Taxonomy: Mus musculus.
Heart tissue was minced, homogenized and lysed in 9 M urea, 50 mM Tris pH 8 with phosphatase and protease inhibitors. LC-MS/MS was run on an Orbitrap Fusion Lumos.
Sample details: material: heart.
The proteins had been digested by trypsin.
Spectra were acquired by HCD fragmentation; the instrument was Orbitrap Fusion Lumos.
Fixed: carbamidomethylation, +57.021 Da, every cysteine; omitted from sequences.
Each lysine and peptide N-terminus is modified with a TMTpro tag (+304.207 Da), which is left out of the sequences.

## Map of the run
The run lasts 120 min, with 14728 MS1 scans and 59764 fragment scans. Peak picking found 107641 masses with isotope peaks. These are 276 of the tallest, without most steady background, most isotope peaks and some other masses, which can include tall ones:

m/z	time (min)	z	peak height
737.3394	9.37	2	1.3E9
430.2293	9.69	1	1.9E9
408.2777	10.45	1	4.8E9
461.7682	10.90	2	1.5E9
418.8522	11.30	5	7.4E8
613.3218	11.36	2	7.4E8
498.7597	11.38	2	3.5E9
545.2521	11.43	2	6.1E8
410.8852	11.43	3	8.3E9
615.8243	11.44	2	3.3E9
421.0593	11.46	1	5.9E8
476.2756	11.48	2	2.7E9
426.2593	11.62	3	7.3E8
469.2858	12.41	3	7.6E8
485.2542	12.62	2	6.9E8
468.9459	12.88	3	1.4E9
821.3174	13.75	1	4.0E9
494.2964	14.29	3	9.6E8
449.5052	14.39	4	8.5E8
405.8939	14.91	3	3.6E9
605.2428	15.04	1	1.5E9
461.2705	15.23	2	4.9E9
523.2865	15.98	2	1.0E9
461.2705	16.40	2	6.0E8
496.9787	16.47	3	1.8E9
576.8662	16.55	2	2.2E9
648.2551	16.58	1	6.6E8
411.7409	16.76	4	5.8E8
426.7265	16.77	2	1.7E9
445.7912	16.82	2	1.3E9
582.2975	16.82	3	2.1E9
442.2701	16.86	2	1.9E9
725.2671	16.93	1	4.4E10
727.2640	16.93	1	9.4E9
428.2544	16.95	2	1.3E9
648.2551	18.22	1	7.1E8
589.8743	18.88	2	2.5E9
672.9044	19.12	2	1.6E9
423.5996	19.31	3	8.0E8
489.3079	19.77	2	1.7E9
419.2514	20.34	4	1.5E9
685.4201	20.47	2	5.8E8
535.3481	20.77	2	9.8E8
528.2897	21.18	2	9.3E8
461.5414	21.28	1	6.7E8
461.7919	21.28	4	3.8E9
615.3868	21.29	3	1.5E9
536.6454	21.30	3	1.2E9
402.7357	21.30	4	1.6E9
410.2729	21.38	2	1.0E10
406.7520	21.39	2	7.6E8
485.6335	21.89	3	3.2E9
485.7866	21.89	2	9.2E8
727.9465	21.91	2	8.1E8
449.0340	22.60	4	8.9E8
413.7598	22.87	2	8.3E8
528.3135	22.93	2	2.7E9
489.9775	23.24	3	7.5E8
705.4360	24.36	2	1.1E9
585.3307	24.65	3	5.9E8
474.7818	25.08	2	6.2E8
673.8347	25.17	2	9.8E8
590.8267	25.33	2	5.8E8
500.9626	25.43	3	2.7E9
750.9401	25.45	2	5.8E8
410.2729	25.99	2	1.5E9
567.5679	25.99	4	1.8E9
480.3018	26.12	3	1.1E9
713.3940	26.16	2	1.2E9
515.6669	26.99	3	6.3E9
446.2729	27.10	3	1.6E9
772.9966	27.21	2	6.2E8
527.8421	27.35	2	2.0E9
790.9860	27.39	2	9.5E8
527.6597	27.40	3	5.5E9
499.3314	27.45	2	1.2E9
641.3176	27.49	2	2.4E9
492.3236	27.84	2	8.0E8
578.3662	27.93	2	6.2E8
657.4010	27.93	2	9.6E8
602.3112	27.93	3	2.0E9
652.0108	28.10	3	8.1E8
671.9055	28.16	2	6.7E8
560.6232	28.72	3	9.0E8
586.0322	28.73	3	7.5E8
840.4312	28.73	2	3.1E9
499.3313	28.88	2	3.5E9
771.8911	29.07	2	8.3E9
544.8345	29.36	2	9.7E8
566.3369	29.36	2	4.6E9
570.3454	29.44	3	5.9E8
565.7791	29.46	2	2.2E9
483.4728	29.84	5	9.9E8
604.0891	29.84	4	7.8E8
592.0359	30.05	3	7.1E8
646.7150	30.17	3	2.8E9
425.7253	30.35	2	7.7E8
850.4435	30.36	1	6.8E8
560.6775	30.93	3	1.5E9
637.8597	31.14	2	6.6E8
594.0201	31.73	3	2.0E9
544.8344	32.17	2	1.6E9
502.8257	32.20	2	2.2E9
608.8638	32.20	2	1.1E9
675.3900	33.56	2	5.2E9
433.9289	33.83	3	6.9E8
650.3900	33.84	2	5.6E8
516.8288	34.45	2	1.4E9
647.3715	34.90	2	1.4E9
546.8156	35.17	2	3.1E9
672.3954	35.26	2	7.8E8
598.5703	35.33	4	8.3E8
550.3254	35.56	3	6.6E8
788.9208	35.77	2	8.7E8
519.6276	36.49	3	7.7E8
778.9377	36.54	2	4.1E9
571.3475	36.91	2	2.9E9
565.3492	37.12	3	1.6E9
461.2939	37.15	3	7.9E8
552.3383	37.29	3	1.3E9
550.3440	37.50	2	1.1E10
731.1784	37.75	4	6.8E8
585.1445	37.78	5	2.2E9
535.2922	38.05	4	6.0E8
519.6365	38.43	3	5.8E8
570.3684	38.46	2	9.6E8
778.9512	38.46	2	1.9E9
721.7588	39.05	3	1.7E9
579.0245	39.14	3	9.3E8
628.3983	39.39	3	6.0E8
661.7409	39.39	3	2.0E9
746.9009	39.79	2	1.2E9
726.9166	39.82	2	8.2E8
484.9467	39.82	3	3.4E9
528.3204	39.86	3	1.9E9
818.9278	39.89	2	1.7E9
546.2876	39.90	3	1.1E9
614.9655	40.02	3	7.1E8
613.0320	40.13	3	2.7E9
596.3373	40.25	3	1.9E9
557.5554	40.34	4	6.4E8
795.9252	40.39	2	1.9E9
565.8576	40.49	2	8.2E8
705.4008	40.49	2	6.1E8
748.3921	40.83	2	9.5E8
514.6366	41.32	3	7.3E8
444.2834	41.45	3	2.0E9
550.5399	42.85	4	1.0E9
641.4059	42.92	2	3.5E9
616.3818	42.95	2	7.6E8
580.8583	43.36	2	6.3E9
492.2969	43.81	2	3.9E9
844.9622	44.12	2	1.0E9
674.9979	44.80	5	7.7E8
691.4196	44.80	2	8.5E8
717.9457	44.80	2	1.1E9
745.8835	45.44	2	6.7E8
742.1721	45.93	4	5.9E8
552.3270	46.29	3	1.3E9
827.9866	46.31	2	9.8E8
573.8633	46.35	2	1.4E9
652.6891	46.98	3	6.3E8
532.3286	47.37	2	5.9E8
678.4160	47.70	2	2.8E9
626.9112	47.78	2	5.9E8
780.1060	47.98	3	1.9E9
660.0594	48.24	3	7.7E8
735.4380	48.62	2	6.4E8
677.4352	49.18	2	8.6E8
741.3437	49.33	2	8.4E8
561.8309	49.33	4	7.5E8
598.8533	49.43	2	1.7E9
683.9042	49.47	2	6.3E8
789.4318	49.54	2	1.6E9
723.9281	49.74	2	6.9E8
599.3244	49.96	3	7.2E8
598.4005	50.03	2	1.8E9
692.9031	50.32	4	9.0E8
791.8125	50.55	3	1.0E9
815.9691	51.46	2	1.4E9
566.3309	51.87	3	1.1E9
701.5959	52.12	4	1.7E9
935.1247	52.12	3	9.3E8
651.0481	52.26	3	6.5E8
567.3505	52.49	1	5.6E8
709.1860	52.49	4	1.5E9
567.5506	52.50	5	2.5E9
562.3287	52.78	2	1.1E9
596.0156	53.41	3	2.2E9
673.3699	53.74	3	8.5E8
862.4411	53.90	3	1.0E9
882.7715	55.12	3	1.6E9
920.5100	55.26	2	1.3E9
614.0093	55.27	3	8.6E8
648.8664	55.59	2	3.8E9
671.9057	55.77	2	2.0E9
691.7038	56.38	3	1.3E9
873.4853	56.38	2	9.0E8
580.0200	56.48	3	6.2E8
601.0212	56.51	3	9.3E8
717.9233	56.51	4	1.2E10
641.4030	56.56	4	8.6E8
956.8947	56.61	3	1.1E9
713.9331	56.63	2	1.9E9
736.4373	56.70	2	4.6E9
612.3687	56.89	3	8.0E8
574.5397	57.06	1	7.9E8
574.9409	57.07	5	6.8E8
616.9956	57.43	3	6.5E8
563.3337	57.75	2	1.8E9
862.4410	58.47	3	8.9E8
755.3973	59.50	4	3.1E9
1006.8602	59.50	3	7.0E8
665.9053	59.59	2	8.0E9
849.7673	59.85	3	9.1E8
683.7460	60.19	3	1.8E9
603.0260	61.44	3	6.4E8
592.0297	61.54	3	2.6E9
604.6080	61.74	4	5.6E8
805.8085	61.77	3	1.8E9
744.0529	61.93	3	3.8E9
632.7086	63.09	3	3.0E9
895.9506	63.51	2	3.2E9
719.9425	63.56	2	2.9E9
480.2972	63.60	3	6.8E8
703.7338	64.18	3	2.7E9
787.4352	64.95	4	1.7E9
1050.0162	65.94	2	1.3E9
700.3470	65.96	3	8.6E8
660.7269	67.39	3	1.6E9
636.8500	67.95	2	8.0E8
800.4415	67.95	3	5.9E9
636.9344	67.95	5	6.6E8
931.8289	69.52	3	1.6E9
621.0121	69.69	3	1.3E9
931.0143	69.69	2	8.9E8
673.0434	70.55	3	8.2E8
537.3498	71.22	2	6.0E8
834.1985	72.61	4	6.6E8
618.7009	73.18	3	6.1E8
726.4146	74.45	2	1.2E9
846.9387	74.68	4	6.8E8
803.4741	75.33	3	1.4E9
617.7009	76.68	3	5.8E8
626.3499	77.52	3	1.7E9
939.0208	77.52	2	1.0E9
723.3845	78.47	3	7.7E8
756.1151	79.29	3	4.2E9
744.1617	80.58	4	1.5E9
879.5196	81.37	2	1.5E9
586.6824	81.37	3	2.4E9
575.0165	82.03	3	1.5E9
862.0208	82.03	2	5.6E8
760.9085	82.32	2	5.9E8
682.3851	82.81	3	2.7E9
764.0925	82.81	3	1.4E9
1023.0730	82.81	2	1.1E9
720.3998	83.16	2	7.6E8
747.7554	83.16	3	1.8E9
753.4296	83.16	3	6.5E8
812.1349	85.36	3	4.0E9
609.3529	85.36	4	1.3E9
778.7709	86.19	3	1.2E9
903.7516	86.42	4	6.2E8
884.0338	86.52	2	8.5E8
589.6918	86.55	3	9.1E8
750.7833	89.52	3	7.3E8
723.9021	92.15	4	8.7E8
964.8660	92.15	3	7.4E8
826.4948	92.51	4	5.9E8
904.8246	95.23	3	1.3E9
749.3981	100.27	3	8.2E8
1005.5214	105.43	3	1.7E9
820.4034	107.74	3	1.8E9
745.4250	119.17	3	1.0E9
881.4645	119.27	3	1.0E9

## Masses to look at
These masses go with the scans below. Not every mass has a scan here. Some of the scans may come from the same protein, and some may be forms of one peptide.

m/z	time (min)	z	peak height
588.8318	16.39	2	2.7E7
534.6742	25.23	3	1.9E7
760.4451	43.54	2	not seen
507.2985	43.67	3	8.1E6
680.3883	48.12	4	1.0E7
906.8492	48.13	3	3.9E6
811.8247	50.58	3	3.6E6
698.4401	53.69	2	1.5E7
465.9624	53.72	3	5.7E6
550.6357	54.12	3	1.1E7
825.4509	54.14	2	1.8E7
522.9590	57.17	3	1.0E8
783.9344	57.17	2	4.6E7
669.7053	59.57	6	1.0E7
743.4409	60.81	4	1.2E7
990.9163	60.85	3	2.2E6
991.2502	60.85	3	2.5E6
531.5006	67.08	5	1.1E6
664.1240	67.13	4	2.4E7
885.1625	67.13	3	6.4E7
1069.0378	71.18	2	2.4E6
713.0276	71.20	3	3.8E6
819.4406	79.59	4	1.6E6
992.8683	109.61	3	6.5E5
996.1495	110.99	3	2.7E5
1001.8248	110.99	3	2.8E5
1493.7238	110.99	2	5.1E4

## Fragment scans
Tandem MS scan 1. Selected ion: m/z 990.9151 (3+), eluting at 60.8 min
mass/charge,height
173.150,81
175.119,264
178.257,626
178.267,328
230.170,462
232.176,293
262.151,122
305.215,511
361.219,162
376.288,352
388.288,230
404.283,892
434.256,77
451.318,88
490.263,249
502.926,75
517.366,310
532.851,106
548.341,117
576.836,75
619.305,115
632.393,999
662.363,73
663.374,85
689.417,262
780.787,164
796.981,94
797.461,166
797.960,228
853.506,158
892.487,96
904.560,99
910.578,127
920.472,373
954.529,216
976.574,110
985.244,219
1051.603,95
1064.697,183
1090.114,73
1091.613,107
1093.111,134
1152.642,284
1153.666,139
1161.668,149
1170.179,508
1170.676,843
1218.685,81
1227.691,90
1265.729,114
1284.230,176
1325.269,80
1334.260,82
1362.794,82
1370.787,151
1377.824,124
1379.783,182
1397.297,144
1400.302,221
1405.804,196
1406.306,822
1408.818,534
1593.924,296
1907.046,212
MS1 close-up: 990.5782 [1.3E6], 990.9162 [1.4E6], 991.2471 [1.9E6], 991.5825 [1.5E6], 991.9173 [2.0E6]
Sequences that fit:
1. VIDKPTDTLNITKEEVSR, probability 0.99
Identified fragments: 175.119 = y1, 262.151 = y2, 305.215 = cleaved tag, 361.219 = y3, 376.288 = a1, 404.283 = b1, 490.263 = y4, 517.366 = b2, 532.851 = b4²⁺, 576.836 = y7²⁺, 619.305 = y5, 632.393 = b3, 689.417 = b7²⁺, 797.461 = y11²⁺, 797.960 = y11²⁺ 13C, 853.506 = b10²⁺, 985.244 = prec-NH3³⁺, 1051.603 = y6, 1064.697 = b4, 1161.668 = y15-NH3²⁺, 1170.179 = y15²⁺, 1170.676 = y15²⁺ 13C, 1218.685 = y16-H2O²⁺, 1227.691 = y16²⁺, 1265.729 = y8, 1284.230 = y17²⁺, 1377.824 = b7, 1379.783 = y9, 1593.924 = y11, 1907.046 = y14

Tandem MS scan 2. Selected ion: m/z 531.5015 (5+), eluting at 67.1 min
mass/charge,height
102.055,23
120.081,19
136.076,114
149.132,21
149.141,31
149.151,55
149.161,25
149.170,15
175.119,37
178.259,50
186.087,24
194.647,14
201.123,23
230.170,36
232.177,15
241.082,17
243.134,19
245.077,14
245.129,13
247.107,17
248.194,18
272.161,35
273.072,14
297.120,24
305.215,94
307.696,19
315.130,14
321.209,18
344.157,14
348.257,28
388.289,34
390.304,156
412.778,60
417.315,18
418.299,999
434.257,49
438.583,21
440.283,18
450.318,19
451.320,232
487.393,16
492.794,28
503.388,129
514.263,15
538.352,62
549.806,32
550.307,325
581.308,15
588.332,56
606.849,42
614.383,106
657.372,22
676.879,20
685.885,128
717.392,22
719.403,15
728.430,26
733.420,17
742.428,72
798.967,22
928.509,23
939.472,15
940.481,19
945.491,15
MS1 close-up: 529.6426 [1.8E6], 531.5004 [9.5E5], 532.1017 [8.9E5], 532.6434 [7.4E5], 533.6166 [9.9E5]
Sequences that fit:
1. SKCDITGLIEGQEYK, probability 0.99
Identified fragments: 102.055 = E immonium, 136.076 = Y immonium, 272.161 = internal ITG, 297.120 = internal EGQ-H2O, 305.215 = cleaved tag, 307.696 = y2²⁺, 315.130 = internal EGQ, 412.778 = b2²⁺, 451.320 = y1, 492.794 = b3²⁺, 550.307 = b4²⁺, 606.849 = b5²⁺, 614.383 = y2, 657.372 = b6²⁺, 676.879 = b7-H2O²⁺, 685.885 = b7²⁺, 733.420 = b8-H2O²⁺, 742.428 = b8²⁺, 798.967 = b9²⁺, 928.509 = y5

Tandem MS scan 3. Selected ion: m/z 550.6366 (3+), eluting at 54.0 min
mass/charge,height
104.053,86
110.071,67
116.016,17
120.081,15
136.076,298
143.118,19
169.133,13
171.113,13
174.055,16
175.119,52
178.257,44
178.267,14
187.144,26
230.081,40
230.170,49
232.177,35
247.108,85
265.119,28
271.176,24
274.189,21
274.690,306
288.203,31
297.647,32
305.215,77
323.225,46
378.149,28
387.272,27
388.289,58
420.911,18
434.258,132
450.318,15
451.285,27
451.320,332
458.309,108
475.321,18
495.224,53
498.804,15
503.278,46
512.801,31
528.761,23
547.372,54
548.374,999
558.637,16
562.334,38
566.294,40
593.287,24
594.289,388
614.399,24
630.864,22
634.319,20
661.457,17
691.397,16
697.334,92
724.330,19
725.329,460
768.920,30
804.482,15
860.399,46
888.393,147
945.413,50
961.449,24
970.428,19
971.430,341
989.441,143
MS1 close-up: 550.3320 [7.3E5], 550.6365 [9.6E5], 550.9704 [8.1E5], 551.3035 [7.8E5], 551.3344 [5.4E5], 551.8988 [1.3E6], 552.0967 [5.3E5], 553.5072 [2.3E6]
Sequences that fit:
1. ECMYTIPK, probability 0.99
Identified fragments: 104.053 = M immonium, 136.076 = Y immonium, 247.108 = internal YT-H2O, 265.119 = internal YT, 274.690 = y2²⁺, 305.215 = cleaved tag, 434.258 = b1, 451.320 = y1, 548.374 = y2, 566.294 = a2, 594.289 = b2, 661.457 = y3, 697.334 = a3, 725.329 = b3, 860.399 = a4, 888.393 = b4, 961.449 = a5, 971.430 = b5-H2O, 989.441 = b5

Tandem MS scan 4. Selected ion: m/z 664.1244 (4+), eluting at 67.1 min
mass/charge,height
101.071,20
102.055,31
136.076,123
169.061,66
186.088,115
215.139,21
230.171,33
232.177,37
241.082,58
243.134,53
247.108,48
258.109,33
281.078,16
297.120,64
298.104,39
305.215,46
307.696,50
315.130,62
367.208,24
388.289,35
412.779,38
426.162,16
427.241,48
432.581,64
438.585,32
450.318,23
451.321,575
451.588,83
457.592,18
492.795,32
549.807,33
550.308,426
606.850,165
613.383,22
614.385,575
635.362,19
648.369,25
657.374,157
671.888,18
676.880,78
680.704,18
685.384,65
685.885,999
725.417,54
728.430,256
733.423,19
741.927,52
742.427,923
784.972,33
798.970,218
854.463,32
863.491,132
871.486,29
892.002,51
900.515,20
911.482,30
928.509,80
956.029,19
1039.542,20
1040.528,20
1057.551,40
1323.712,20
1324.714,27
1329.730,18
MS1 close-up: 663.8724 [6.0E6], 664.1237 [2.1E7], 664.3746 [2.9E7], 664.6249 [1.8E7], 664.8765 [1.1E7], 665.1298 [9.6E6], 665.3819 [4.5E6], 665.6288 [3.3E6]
The same neutral mass as scan 2, at another charge and at about the same time. Recurring here: that scan's b6²⁺, b7²⁺, b8²⁺, b9²⁺, y1, y2, y2²⁺ and y5.
Sequences that fit:
1. SKCDITGLIEGQEYK, probability 0.99
Identified fragments: 101.071 = Q immonium, 102.055 = E immonium, 136.076 = Y immonium, 186.088 = internal GQ, 215.139 = internal IT, 243.134 = internal IE, 258.109 = internal QE, 297.120 = internal EGQ-H2O, 305.215 = cleaved tag, 307.696 = y2²⁺, 315.130 = internal EGQ, 412.779 = b2²⁺, 427.241 = y4-H2O²⁺, 451.321 = y1, 492.795 = b3²⁺, 550.308 = b4²⁺, 606.850 = b5²⁺, 614.385 = y2, 648.369 = b6-H2O²⁺, 657.374 = b6²⁺, 676.880 = b7-H2O²⁺, 685.885 = b7²⁺, 725.417 = y3-H2O, 733.423 = b8-H2O²⁺, 742.427 = b8²⁺, 798.970 = b9²⁺, 854.463 = y4-NH3, 863.491 = b10²⁺, 871.486 = y4, 892.002 = b11²⁺, 911.482 = y5-NH3, 928.509 = y5, 956.029 = b12²⁺, 1039.542 = y6-H2O, 1040.528 = y6-NH3, 1057.551 = y6, 1323.712 = y9-NH3, 1324.714 = y9-NH3 13C

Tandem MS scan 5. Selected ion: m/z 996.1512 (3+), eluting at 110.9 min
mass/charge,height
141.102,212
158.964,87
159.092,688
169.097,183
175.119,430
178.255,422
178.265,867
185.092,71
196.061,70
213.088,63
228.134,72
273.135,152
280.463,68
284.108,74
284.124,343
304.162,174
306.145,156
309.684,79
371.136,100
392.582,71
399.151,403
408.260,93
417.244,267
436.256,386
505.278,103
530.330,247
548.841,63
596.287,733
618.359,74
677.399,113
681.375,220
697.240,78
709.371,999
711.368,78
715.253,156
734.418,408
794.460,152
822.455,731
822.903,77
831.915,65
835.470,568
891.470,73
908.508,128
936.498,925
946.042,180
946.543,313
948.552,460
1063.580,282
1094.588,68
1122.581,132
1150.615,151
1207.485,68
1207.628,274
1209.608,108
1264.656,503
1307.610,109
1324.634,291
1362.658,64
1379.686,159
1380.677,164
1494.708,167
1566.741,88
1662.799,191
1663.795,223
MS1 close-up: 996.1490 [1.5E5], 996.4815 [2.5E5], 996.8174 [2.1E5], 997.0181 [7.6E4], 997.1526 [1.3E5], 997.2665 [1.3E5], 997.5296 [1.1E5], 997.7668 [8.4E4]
Sequences that fit:
1. MCLLNWSDPADDGGSDITGFIIER, probability 0.99
Identified fragments: 141.102 = internal PA-CO, 159.092 = W immonium, 169.097 = internal PA, 175.119 = y1, 185.092 = internal DP-CO, 213.088 = internal DP, 228.134 = internal LN, 284.124 = internal DPA, 304.162 = y2, 306.145 = internal TGF, 399.151 = internal DPAD, 408.260 = a1, 417.244 = y3, 436.256 = b1, 530.330 = y4, 596.287 = b2, 677.399 = y5, 681.375 = a3, 709.371 = b3, 734.418 = y6, 794.460 = a4, 822.455 = b4, 822.903 = y16-H2O²⁺, 835.470 = y7, 908.508 = a5, 936.498 = b5, 948.552 = y8, 1063.580 = y9, 1094.588 = a6, 1122.581 = b6, 1150.615 = y10, 1207.628 = y11, 1209.608 = b7, 1264.656 = y12, 1307.610 = b8-NH3, 1324.634 = b8, 1362.658 = y13-NH3, 1379.686 = y13, 1380.677 = y13 13C, 1494.708 = y14, 1662.799 = y16, 1663.795 = y16 13C

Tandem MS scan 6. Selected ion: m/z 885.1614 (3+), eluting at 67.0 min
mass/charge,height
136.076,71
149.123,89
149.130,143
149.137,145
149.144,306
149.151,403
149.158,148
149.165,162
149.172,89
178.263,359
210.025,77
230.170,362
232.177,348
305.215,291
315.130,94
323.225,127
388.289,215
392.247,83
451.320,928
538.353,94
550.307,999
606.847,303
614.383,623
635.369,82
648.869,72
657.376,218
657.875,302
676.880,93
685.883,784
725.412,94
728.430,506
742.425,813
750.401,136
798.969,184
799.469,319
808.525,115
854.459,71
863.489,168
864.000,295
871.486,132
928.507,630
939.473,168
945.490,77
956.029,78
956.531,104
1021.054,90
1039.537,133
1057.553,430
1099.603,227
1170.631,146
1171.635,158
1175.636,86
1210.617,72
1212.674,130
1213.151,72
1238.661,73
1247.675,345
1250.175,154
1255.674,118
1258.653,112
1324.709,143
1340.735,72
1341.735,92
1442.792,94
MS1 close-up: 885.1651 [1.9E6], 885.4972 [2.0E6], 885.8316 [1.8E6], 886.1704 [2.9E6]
Same neutral mass as scan 4, in a different charge state and at about the same time. The peaks in common include that scan's b9²⁺, b10²⁺, b12²⁺, y1, y2, y4, y5 and y6.
Sequences that fit:
1. SKCDITGLIEGQEYK, probability 0.99
Identified fragments: 136.076 = Y immonium, 305.215 = cleaved tag, 315.130 = internal EGQ, 392.247 = b1, 451.320 = y1, 550.307 = b4²⁺, 606.847 = b5²⁺, 614.383 = y2, 657.376 = b6²⁺, 657.875 = b6²⁺ 13C, 676.880 = b7-H2O²⁺, 685.883 = b7²⁺, 725.412 = y3-H2O, 742.425 = b8²⁺, 798.969 = b9²⁺, 799.469 = b9²⁺ 13C, 854.459 = y4-NH3, 863.489 = b10²⁺, 871.486 = y4, 928.507 = y5, 956.029 = b12²⁺, 956.531 = b12²⁺ 13C, 1039.537 = y6-H2O, 1057.553 = y6, 1099.603 = b4, 1170.631 = y7, 1171.635 = y7 13C, 1340.735 = y9, 1341.735 = y9 13C

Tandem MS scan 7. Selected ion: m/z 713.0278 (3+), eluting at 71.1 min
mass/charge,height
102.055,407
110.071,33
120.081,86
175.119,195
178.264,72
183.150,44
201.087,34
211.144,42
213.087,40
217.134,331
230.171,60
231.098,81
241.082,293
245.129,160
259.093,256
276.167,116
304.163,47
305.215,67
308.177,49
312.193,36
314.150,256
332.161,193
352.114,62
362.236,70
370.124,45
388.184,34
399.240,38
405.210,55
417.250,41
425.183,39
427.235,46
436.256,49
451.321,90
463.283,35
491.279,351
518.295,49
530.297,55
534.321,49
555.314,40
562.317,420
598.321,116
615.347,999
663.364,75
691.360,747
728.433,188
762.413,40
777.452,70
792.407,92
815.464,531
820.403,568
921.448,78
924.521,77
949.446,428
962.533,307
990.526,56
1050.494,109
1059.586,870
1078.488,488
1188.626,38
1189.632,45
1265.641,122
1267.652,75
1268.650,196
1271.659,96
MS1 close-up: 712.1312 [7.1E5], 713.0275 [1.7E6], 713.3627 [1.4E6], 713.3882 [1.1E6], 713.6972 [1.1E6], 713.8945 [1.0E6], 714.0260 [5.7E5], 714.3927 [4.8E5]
Sequences that fit:
1. GEAEEEEPFSLPLTER, probability 0.99
Identified fragments: 102.055 = E immonium, 120.081 = F immonium, 175.119 = y1, 183.150 = internal LP-CO, 201.087 = internal EA, 211.144 = internal LP, 213.087 = internal TE-H2O, 217.134 = internal PF-CO, 231.098 = internal TE, 241.082 = internal EE-H2O, 245.129 = internal PF, 259.093 = internal EE, 304.163 = y2, 305.215 = cleaved tag, 308.177 = y5²⁺, 312.193 = internal PLT, 314.150 = internal PFS-H2O, 332.161 = internal PFS, 362.236 = b1, 388.184 = y3-NH3, 405.210 = y3, 463.283 = a2, 491.279 = b2, 518.295 = y4, 530.297 = y9²⁺, 534.321 = a3, 562.317 = b3, 598.321 = y5-NH3, 615.347 = y5, 663.364 = a4, 691.360 = b4, 728.433 = y6, 792.407 = a5, 815.464 = y7, 820.403 = b5, 921.448 = a6, 949.446 = b6, 962.533 = y8, 1050.494 = a7, 1059.586 = y9, 1078.488 = b7, 1188.626 = y10, 1189.632 = y10 13C
Probable co-eluting peptide: MVELFPETR [z=2] - 276.167 = y2, 762.413 = y6, 777.452 = b4, 924.521 = b5, 990.526 = y8

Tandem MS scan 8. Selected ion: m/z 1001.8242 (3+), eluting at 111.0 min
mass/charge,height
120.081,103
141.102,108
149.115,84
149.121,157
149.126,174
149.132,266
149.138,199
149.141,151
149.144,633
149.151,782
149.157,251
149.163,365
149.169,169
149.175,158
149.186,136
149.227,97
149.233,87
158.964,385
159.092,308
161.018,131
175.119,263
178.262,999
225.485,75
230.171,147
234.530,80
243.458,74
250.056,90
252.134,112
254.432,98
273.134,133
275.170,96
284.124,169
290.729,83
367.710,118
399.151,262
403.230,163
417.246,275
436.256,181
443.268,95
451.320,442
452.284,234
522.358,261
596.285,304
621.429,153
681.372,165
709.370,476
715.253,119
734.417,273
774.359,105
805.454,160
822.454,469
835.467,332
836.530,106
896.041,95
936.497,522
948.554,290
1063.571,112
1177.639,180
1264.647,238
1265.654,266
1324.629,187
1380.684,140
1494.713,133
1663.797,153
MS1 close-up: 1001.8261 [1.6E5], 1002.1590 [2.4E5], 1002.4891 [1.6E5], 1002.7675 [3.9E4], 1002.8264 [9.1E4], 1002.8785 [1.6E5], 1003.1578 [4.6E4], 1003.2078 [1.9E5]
Sequences that fit:
1. MCLLNWSDP[+15.9949]ADDGGSDITGFIIER with an M+1 precursor, probability 0.60
2. MCLLNW[+15.9949]SDPADDGGSDITGFIIER with an M+1 precursor, probability 0.10
Same sequence; the site is what is uncertain.
Identified fragments, taking the likeliest candidate: 120.081 = F immonium, 159.092 = W immonium, 175.119 = y1, 367.710 = y6²⁺, 417.246 = y3, 436.256 = b1, 596.285 = b2, 681.372 = a3, 709.370 = b3, 734.417 = y6, 774.359 = y15-H2O²⁺, 822.454 = b4, 835.467 = y7, 936.497 = b5, 948.554 = y8, 1063.571 = y9, 1264.647 = y12, 1265.654 = y12 13C, 1324.629 = b8, 1494.713 = y14

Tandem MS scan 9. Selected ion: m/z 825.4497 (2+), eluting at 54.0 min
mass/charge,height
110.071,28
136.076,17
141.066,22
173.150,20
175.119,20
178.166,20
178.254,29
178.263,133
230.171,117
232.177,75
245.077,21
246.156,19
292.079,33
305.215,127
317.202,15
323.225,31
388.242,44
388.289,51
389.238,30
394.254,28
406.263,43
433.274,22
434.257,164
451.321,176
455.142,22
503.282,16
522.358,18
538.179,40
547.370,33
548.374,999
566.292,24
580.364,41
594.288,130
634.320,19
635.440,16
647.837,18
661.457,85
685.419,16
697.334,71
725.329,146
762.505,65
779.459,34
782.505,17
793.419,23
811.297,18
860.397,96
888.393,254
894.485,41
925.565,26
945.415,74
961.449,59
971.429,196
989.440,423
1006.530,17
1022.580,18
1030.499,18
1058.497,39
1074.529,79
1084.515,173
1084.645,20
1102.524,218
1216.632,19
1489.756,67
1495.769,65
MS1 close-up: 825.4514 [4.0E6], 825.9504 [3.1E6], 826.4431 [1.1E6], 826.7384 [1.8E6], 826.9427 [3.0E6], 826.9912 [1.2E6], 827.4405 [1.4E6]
Same neutral mass as scan 3, in a different charge state and at about the same time. Recurring here: that scan's b1, b2, b3, b4, b5, y1, y2 and y3.
Sequences that fit:
1. ECMYTIPK, probability 0.99
Identified fragments: 136.076 = Y immonium, 292.079 = internal CM, 305.215 = cleaved tag, 406.263 = a1, 434.257 = b1, 451.321 = y1, 455.142 = internal CMY, 548.374 = y2, 566.292 = a2, 594.288 = b2, 661.457 = y3, 697.334 = a3, 725.329 = b3, 762.505 = y4, 860.397 = a4, 888.393 = b4, 925.565 = y5, 961.449 = a5, 971.429 = b5-H2O, 989.440 = b5, 1074.529 = a6, 1084.515 = b6-H2O, 1102.524 = b6, 1216.632 = y7

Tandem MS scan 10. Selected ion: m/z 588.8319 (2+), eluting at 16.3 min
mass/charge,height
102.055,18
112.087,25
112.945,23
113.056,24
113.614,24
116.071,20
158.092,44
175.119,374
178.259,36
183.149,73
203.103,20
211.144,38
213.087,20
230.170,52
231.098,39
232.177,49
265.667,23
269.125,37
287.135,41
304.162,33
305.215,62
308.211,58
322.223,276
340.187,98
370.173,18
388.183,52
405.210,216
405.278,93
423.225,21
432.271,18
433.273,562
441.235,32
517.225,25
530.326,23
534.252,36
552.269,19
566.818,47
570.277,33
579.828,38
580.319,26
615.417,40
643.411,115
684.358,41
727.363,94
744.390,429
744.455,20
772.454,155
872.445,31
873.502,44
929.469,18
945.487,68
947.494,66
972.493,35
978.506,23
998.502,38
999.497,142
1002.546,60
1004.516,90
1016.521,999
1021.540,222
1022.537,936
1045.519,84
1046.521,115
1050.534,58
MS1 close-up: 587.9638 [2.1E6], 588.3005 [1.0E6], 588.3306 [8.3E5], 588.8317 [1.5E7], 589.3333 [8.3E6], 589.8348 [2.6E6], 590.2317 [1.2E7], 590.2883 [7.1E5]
Sequences that fit:
1. QPIETER, probability 0.99
Identified fragments: 102.055 = E immonium, 112.087 = R-NH3 immonium, 158.092 = y1-NH3, 175.119 = y1, 287.135 = y2-NH3, 304.162 = y2, 305.215 = cleaved tag, 340.187 = internal PIE, 388.183 = y3-NH3, 405.210 = y3, 405.278 = a1, 433.273 = b1, 441.235 = internal PIET, 517.225 = y4-NH3, 530.326 = b2, 534.252 = y4, 570.277 = internal PIETE, 579.828 = prec-H2O²⁺, 580.319 = prec-NH3²⁺, 615.417 = a3, 643.411 = b3, 727.363 = y6-NH3, 744.390 = y6, 744.455 = a4, 772.454 = b4, 873.502 = b5, 1002.546 = b6

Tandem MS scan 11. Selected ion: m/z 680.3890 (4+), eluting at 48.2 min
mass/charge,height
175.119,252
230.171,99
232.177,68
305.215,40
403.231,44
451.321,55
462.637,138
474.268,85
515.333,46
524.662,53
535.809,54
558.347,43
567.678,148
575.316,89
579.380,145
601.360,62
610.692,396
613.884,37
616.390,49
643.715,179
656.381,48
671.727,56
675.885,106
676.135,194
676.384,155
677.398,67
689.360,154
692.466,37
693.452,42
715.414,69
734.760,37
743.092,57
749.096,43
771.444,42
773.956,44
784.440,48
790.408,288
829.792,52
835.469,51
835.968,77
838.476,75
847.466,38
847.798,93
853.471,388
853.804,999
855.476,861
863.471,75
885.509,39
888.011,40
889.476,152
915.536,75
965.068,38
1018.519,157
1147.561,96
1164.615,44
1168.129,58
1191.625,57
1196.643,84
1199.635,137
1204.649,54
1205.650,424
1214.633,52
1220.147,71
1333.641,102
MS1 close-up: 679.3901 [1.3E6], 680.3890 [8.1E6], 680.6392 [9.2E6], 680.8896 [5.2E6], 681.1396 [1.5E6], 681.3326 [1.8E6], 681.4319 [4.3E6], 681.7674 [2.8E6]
Sequences that fit:
1. KKSEWEEVTNTAVER, probability 0.99
Identified fragments: 175.119 = y1, 305.215 = cleaved tag, 403.231 = y3, 462.637 = b4³⁺, 474.268 = y4, 524.662 = b5³⁺, 567.678 = b6³⁺, 575.316 = y5, 610.692 = b7³⁺, 643.715 = b8³⁺, 675.885 = prec-H2O⁴⁺, 676.135 = prec-NH3⁴⁺, 676.384 = prec-NH3⁴⁺ 13C, 677.398 = b9³⁺, 689.360 = y6, 693.452 = b4²⁺, 715.414 = b10³⁺, 749.096 = b11³⁺, 790.408 = y7, 835.469 = internal KSEW, 889.476 = y8, 915.536 = b7²⁺, 965.068 = b8²⁺, 1018.519 = y9, 1147.561 = y10, 1333.641 = y11

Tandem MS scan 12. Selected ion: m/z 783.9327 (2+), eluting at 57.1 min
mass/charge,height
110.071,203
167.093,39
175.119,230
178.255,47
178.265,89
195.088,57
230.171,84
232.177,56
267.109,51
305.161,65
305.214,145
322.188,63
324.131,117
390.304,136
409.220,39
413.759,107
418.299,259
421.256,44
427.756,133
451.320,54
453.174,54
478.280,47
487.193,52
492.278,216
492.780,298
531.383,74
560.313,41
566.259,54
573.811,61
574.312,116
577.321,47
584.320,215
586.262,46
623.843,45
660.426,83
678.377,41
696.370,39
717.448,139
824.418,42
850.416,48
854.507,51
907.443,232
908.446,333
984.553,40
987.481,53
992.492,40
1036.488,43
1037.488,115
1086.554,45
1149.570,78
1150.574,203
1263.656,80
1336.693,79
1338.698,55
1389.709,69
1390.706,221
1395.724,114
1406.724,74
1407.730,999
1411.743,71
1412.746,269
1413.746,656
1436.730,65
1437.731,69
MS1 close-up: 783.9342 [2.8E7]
Sequences that fit:
1. LLEGHEYVFR, probability 0.99
Identified fragments: 110.071 = H immonium, 175.119 = y1, 305.161 = y2-NH3, 305.214 = cleaved tag, 322.188 = y2, 324.131 = internal EGH, 390.304 = a1, 418.299 = b1, 421.256 = y3, 427.756 = b5²⁺, 453.174 = internal EGHE, 487.193 = internal GHEY, 492.278 = b6²⁺, 531.383 = b2, 573.811 = b7²⁺, 584.320 = y4, 660.426 = b3, 717.448 = b4, 850.416 = y6, 854.507 = b5, 907.443 = y7, 1036.488 = y8, 1149.570 = y9

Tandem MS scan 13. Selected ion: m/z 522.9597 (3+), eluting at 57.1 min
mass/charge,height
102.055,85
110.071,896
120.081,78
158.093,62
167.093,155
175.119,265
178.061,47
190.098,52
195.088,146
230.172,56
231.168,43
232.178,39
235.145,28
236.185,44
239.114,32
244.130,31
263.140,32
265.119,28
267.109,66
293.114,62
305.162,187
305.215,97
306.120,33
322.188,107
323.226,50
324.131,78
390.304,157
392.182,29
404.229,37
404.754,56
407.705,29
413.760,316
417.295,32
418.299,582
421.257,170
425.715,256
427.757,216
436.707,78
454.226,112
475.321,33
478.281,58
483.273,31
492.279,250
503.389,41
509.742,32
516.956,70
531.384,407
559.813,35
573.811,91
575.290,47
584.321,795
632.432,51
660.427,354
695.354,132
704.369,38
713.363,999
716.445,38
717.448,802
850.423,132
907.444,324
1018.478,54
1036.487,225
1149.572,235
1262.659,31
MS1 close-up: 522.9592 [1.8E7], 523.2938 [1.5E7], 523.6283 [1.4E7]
The same neutral mass as scan 12, at another charge and at about the same time. The peaks in common include scan 12's y1, y2, y3, y4, y6, y7, y8 and y9.
Sequences that fit:
1. LLEGHEYVFR, probability 0.99
Identified fragments: 102.055 = E immonium, 110.071 = H immonium, 120.081 = F immonium, 158.093 = y1-NH3, 167.093 = internal GH-CO, 175.119 = y1, 195.088 = internal GH, 235.145 = internal YV-CO, 239.114 = internal HE-CO, 263.140 = internal YV, 265.119 = internal EY-CO, 267.109 = internal HE, 293.114 = internal EY, 305.162 = y2-NH3, 305.215 = cleaved tag, 306.120 = internal EGH-H2O, 322.188 = y2, 324.131 = internal EGH, 390.304 = a1, 392.182 = internal EYV, 404.229 = y3-NH3, 418.299 = b1, 421.257 = y3, 425.715 = y6²⁺, 427.757 = b5²⁺, 454.226 = y7²⁺, 483.273 = b6-H2O²⁺, 492.279 = b6²⁺, 503.389 = a2, 509.742 = y8-H2O²⁺, 516.956 = prec-H2O³⁺, 531.384 = b2, 573.811 = b7²⁺, 575.290 = y9²⁺, 584.321 = y4, 632.432 = a3, 660.427 = b3, 695.354 = y5-H2O, 713.363 = y5, 717.448 = b4, 850.423 = y6, 907.444 = y7, 1018.478 = y8-H2O, 1036.487 = y8, 1149.572 = y9

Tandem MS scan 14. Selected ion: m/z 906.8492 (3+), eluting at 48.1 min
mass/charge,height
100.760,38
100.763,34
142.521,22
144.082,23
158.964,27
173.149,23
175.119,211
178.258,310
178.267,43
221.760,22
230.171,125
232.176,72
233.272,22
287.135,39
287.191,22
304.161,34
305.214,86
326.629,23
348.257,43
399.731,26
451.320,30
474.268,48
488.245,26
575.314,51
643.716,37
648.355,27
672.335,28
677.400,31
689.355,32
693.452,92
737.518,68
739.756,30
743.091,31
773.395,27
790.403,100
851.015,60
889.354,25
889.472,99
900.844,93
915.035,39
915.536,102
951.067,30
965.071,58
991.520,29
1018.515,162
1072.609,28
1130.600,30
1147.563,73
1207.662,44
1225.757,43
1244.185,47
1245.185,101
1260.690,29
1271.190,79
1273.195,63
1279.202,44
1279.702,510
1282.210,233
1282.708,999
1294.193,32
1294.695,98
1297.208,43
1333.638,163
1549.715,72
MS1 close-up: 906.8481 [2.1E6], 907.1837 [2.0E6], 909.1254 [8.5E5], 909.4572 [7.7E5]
The same neutral mass as scan 11, at another charge and at about the same time. Shared peaks include that scan's y4, y5, y6, y7, y8, y9, y10 and y11.
Sequences that fit:
1. KKSEWEEVTNTAVER, probability 0.99
Identified fragments: 175.119 = y1, 287.135 = y2-NH3, 304.161 = y2, 305.214 = cleaved tag, 474.268 = y4, 575.314 = y5, 672.335 = y6-NH3, 689.355 = y6, 693.452 = b4²⁺, 737.518 = b1, 790.403 = y7, 851.015 = b6²⁺, 889.472 = y8, 900.844 = prec-H2O³⁺, 915.536 = b7²⁺, 965.071 = b8²⁺, 991.520 = y14²⁺, 1018.515 = y9, 1072.609 = b10²⁺, 1147.563 = y10, 1333.638 = y11, 1549.715 = y13

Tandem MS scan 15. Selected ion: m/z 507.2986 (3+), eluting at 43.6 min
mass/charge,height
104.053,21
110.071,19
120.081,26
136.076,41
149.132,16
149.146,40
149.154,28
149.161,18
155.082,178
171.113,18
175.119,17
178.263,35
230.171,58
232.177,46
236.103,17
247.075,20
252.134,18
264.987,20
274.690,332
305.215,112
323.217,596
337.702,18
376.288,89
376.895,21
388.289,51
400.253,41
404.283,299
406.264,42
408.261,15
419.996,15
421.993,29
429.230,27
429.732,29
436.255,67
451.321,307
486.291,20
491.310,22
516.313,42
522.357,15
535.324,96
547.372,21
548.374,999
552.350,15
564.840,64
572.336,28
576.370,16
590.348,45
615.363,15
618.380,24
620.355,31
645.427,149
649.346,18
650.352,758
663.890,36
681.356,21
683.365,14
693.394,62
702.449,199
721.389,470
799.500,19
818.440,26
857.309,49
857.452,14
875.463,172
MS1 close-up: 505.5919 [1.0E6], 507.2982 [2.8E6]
Sequences that fit:
1. VMDAPGPPK, probability 0.99
Identified fragments: 104.053 = M immonium, 155.082 = internal PG, 247.075 = internal MD, 252.134 = internal PGP, 274.690 = y2²⁺, 305.215 = cleaved tag, 323.217 = y3²⁺, 376.288 = a1, 400.253 = y5²⁺, 404.283 = b1, 451.321 = y1, 535.324 = b2, 548.374 = y2, 645.427 = y3, 650.352 = b3, 693.394 = a4, 702.449 = y4, 721.389 = b4, 799.500 = y5, 818.440 = b5, 857.452 = b6-H2O, 875.463 = b6

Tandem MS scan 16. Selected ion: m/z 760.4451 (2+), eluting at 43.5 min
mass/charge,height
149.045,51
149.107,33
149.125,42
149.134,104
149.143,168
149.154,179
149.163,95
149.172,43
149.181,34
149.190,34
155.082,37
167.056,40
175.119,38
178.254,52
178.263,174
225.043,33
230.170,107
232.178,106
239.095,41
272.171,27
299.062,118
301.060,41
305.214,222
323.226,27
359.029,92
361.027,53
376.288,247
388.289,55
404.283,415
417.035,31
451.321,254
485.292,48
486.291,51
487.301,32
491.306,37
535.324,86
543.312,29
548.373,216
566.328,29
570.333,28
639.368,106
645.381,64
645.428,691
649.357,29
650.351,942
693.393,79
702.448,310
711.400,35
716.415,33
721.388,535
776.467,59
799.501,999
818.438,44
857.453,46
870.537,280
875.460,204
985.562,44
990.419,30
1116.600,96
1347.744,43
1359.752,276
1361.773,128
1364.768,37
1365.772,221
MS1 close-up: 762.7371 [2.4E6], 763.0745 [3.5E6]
Same neutral mass as scan 15, in a different charge state and at about the same time. Recurring here: scan 15's b4, b5, b6, y1, y2, y3, y4 and y5.
Sequences that fit:
1. VMDAPGPPK, probability 0.99
Identified fragments: 155.082 = internal PG, 305.214 = cleaved tag, 376.288 = a1, 404.283 = b1, 451.321 = y1, 535.324 = b2, 548.373 = y2, 645.428 = y3, 650.351 = b3, 693.393 = a4, 702.448 = y4, 721.388 = b4, 799.501 = y5, 818.438 = b5, 857.453 = b6-H2O, 870.537 = y6, 875.460 = b6, 985.562 = y7, 1116.600 = y8

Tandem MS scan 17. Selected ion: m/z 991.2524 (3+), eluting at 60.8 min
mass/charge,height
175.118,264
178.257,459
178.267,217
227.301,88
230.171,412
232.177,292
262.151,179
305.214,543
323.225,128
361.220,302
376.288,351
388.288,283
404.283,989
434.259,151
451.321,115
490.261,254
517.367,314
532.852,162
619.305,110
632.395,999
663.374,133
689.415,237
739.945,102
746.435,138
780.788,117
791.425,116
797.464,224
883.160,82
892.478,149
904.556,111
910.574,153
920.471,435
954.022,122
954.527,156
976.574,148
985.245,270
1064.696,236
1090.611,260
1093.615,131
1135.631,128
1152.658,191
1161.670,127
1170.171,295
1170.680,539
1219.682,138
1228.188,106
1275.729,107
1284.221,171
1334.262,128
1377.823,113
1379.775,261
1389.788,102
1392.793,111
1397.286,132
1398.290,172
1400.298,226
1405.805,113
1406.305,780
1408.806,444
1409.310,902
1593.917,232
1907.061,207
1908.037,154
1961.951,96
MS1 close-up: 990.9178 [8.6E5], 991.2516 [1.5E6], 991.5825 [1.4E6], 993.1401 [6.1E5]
Sequences that fit:
1. VIDKPTDTLNITKEEVSR with an M+1 precursor, probability 0.99
Identified fragments: 175.118 = y1, 262.151 = y2, 305.214 = cleaved tag, 361.220 = y3, 376.288 = a1, 404.283 = b1, 490.261 = y4, 517.367 = b2, 532.852 = b4²⁺, 619.305 = y5, 632.395 = b3, 689.415 = b7²⁺, 739.945 = b8²⁺, 746.435 = internal DKPT, 797.464 = y11²⁺, 954.022 = y14²⁺, 954.527 = y14²⁺ 13C, 985.245 = prec-NH3³⁺, 1064.696 = b4, 1135.631 = y7-NH3, 1152.658 = y7, 1161.670 = y15-NH3²⁺, 1170.171 = y15²⁺, 1170.680 = y15²⁺ 13C, 1275.729 = y17-NH3²⁺, 1284.221 = y17²⁺, 1377.823 = b7, 1379.775 = y9, 1593.917 = y11, 1907.061 = y14

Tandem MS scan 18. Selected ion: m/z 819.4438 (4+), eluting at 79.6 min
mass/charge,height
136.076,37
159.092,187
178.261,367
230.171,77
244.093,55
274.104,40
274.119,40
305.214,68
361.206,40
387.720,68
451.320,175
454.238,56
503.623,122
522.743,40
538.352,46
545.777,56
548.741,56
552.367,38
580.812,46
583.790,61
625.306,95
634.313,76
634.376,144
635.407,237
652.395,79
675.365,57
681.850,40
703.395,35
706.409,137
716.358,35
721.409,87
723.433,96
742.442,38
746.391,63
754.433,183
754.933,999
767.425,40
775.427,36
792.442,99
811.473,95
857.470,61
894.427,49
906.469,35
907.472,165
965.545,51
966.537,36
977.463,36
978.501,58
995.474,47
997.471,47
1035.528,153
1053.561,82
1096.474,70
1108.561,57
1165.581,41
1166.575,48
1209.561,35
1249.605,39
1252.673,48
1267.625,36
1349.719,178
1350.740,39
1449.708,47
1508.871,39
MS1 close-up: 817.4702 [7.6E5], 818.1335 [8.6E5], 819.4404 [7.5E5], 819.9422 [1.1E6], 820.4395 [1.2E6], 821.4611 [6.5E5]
Sequences that fit:
1. ESISADQMTLSWLPPKDDGGSK, probability 0.99
Identified fragments: 159.092 = W immonium, 244.093 = internal DQ, 274.104 = internal SAD, 274.119 = internal SW, 305.214 = cleaved tag, 451.320 = y1, 503.623 = y9³⁺, 538.352 = y2, 634.376 = b3, 652.395 = y4, 703.395 = b4-H2O, 706.409 = y8²⁺, 721.409 = b4, 742.442 = internal PPKD, 754.933 = y9²⁺, 767.425 = y5, 792.442 = b5, 811.473 = y10²⁺, 857.470 = internal PPKDD, 907.472 = b6, 1035.528 = b7, 1166.575 = b8, 1249.605 = b9-H2O, 1267.625 = b9, 1449.708 = b11-H2O, 1508.871 = y9

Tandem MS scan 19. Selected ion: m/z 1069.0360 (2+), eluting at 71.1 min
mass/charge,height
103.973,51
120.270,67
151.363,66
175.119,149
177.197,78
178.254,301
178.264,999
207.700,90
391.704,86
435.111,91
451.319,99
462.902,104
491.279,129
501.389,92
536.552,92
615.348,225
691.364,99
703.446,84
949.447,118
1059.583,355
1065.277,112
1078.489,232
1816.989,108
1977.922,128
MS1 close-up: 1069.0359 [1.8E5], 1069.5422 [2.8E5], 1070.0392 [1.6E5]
The same neutral mass as scan 7, at another charge and at about the same time. Recurring here: that scan's b2, b4, b6, b7, y1, y5 and y9.
Sequences that fit:
1. GEAEEEEPFSLPLTER, probability 0.90
Identified fragments: 175.119 = y1, 491.279 = b2, 615.348 = y5, 691.364 = b4, 949.447 = b6, 1059.583 = y9, 1078.489 = b7

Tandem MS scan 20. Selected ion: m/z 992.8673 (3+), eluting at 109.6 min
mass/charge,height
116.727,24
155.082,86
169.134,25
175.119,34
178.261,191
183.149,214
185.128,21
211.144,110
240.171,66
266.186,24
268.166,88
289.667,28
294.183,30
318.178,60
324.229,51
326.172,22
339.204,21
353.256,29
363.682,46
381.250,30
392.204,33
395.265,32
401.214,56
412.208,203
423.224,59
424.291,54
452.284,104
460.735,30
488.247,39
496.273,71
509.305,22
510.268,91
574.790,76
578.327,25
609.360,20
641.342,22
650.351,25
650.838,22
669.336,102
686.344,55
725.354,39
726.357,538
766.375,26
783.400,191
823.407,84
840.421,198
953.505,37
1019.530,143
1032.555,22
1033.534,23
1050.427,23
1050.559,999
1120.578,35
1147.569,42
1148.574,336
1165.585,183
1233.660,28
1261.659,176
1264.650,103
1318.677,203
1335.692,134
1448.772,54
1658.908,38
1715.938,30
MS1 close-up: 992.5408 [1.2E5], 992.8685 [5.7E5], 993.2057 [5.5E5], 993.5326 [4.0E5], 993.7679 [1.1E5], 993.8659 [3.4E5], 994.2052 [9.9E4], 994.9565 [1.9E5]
Sequences that fit:
1. FGCGPPVEIGPILAVDPLGPPTSPER, probability 0.99
Identified fragments: 155.082 = internal GP, 175.119 = y1, 183.149 = internal PI-CO, 185.128 = internal LA, 211.144 = internal PI, 268.166 = internal IGP, 294.183 = internal PPV, 324.229 = internal PIL, 326.172 = internal PVE, 381.250 = internal IGPI, 392.204 = y7²⁺, 395.265 = internal PILA, 401.214 = y3, 423.224 = internal PPVE, 424.291 = a1, 452.284 = b1, 488.247 = y4, 509.305 = b2, 609.360 = internal PILAVD, 641.342 = a3, 669.336 = b3, 686.344 = y6, 726.357 = b4, 766.375 = y7-NH3, 783.400 = y7, 823.407 = b5, 840.421 = y8, 953.505 = y9, 1019.530 = b7, 1032.555 = y10-H2O, 1033.534 = y10-NH3, 1050.559 = y10, 1120.578 = a8, 1147.569 = y11-H2O, 1148.574 = b8, 1165.585 = y11, 1233.660 = a9, 1261.659 = b9, 1264.650 = y12, 1318.677 = b10, 1335.692 = y13, 1448.772 = y14, 1658.908 = y16, 1715.938 = y17

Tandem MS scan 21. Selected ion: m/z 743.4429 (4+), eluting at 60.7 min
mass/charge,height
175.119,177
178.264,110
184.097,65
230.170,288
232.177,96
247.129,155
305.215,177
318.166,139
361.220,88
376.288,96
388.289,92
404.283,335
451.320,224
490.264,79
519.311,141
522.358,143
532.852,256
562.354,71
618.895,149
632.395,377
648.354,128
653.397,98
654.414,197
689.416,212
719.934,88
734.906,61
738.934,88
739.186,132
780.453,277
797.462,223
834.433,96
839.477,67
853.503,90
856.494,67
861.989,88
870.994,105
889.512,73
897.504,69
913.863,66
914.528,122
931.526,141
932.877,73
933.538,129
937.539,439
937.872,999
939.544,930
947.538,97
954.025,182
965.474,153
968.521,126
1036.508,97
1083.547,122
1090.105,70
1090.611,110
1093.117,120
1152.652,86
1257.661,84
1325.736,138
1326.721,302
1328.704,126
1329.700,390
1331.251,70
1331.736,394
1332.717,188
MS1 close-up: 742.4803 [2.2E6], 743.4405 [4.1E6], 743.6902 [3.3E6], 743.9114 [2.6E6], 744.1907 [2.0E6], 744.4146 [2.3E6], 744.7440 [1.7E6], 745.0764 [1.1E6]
The same neutral mass as scan 1, in a different charge state and at about the same time. The peaks in common include that scan's b3, b4²⁺, b7²⁺, b10²⁺, y1, y3, y4 and y11²⁺.
Sequences that fit:
1. VIDKPTDTLNITKEEVSR, probability 0.99
Identified fragments: 175.119 = y1, 305.215 = cleaved tag, 361.220 = y3, 376.288 = a1, 404.283 = b1, 490.264 = y4, 532.852 = b4²⁺, 632.395 = b3, 689.416 = b7²⁺, 738.934 = prec-H2O⁴⁺, 739.186 = prec-NH3⁴⁺, 780.453 = y15³⁺, 797.462 = y11²⁺, 853.503 = b10²⁺, 856.494 = y17³⁺, 932.877 = b17³⁺, 954.025 = y14²⁺, 1152.652 = y7

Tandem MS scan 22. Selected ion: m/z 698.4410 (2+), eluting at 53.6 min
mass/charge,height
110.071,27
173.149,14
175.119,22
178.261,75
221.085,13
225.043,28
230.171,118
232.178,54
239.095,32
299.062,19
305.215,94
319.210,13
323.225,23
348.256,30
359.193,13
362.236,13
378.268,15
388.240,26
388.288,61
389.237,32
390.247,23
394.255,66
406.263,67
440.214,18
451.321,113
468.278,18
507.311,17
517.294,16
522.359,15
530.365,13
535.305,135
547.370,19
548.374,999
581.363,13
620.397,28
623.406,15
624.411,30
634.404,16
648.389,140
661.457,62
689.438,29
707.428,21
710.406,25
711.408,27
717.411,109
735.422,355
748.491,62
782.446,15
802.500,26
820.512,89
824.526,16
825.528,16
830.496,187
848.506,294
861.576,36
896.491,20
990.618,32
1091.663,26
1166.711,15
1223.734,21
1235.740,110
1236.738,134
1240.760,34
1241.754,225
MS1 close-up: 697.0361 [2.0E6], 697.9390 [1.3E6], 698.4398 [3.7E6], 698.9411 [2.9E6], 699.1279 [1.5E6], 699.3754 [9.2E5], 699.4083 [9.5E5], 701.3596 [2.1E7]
Sequences that fit:
1. TELSIPK, probability 0.99
Identified fragments: 305.215 = cleaved tag, 378.268 = a1, 406.263 = b1, 451.321 = y1, 507.311 = a2, 517.294 = b2-H2O, 530.365 = y2-H2O, 535.305 = b2, 548.374 = y2, 620.397 = a3, 648.389 = b3, 661.457 = y3, 689.438 = prec-H2O²⁺, 707.428 = a4, 717.411 = b4-H2O, 735.422 = b4, 748.491 = y4, 820.512 = a5, 830.496 = b5-H2O, 848.506 = b5, 861.576 = y5, 990.618 = y6

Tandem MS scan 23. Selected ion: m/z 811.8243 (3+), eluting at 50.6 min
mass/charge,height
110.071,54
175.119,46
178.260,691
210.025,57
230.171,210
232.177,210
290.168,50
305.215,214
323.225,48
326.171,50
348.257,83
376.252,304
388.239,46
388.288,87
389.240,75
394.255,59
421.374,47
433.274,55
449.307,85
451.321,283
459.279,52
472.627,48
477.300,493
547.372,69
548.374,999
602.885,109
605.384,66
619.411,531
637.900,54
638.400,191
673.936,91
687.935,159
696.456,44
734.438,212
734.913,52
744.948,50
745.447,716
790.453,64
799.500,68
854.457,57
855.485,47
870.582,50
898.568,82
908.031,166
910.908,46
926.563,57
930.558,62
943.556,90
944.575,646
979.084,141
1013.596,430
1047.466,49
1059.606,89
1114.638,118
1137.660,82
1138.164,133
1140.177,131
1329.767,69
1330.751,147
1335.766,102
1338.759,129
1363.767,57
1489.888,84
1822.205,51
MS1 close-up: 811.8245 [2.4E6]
Sequences that fit:
1. ATPPTKAVDPIDAPK, probability 0.99
Identified fragments: 305.215 = cleaved tag, 326.171 = internal DPI, 348.257 = a1, 376.252 = b1, 449.307 = a2, 451.321 = y1, 477.300 = b2, 548.374 = y2, 602.885 = b6²⁺, 619.411 = y3, 638.400 = b7²⁺, 687.935 = b8²⁺, 734.438 = y4, 745.447 = b9²⁺, 799.500 = internal PPTKA, 898.568 = internal PPTKAV, 908.031 = b12²⁺, 926.563 = y6-H2O, 930.558 = y12²⁺, 943.556 = b13²⁺, 944.575 = y6, 979.084 = y13²⁺, 1059.606 = y7, 1489.888 = b9

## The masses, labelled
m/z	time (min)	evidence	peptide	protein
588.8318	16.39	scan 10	QPIETER	Ttn
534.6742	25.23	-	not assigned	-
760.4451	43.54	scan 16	VMDAPGPPK	Ttn
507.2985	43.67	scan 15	VMDAPGPPK	Ttn
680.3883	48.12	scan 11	KKSEWEEVTNTAVER	Ttn
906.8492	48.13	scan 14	KKSEWEEVTNTAVER	Ttn
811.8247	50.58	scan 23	ATPPTKAVDPIDAPK	Ttn
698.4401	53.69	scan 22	TELSIPK	Ttn
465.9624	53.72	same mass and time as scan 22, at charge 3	TELSIPK	Ttn
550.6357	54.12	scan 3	ECMYTIPK	Ttn
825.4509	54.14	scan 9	ECMYTIPK	Ttn
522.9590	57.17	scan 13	LLEGHEYVFR	Ttn
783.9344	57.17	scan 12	LLEGHEYVFR	Ttn
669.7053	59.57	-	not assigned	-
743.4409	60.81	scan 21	VIDKPTDTLNITKEEVSR	Ttn
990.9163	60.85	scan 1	VIDKPTDTLNITKEEVSR	Ttn
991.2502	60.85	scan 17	VIDKPTDTLNITKEEVSR with an M+1 precursor	Ttn
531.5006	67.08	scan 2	SKCDITGLIEGQEYK	Ttn
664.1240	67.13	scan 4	SKCDITGLIEGQEYK	Ttn
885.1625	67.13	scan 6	SKCDITGLIEGQEYK	Ttn
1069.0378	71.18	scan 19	GEAEEEEPFSLPLTER	Ttn
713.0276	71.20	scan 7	GEAEEEEPFSLPLTER	Ttn
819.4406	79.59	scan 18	ESISADQMTLSWLPPKDDGGSK	Ttn
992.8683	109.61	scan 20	FGCGPPVEIGPILAVDPLGPPTSPER	Ttn
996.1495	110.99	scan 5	MCLLNWSDPADDGGSDITGFIIER	Ttn
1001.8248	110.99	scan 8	MCLLNWSDP[+15.9949]ADDGGSDITGFIIER with an M+1 precursor (uncertain)	Ttn, if the peptide is right
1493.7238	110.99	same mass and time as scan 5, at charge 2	MCLLNWSDPADDGGSDITGFIIER	Ttn

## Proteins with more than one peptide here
- Scans 1, 2, 3, 4, 5, 6, 7, 9, 10, 11, 12, 13, 14, 15, 16, 17, 18, 19, 20, 21, 22 and 23: 13 peptides of Titin (Ttn, A2ASS6). These scans cover residues 16457-16471, 16527-16542, 17001-17024, 17034-17055, 17064-17089, 17227-17244, 17249-17255, 17331-17345, 17697-17705, 18016-18037 and 18062-18079 of its 35213 residues. Scan 8 may belong here too.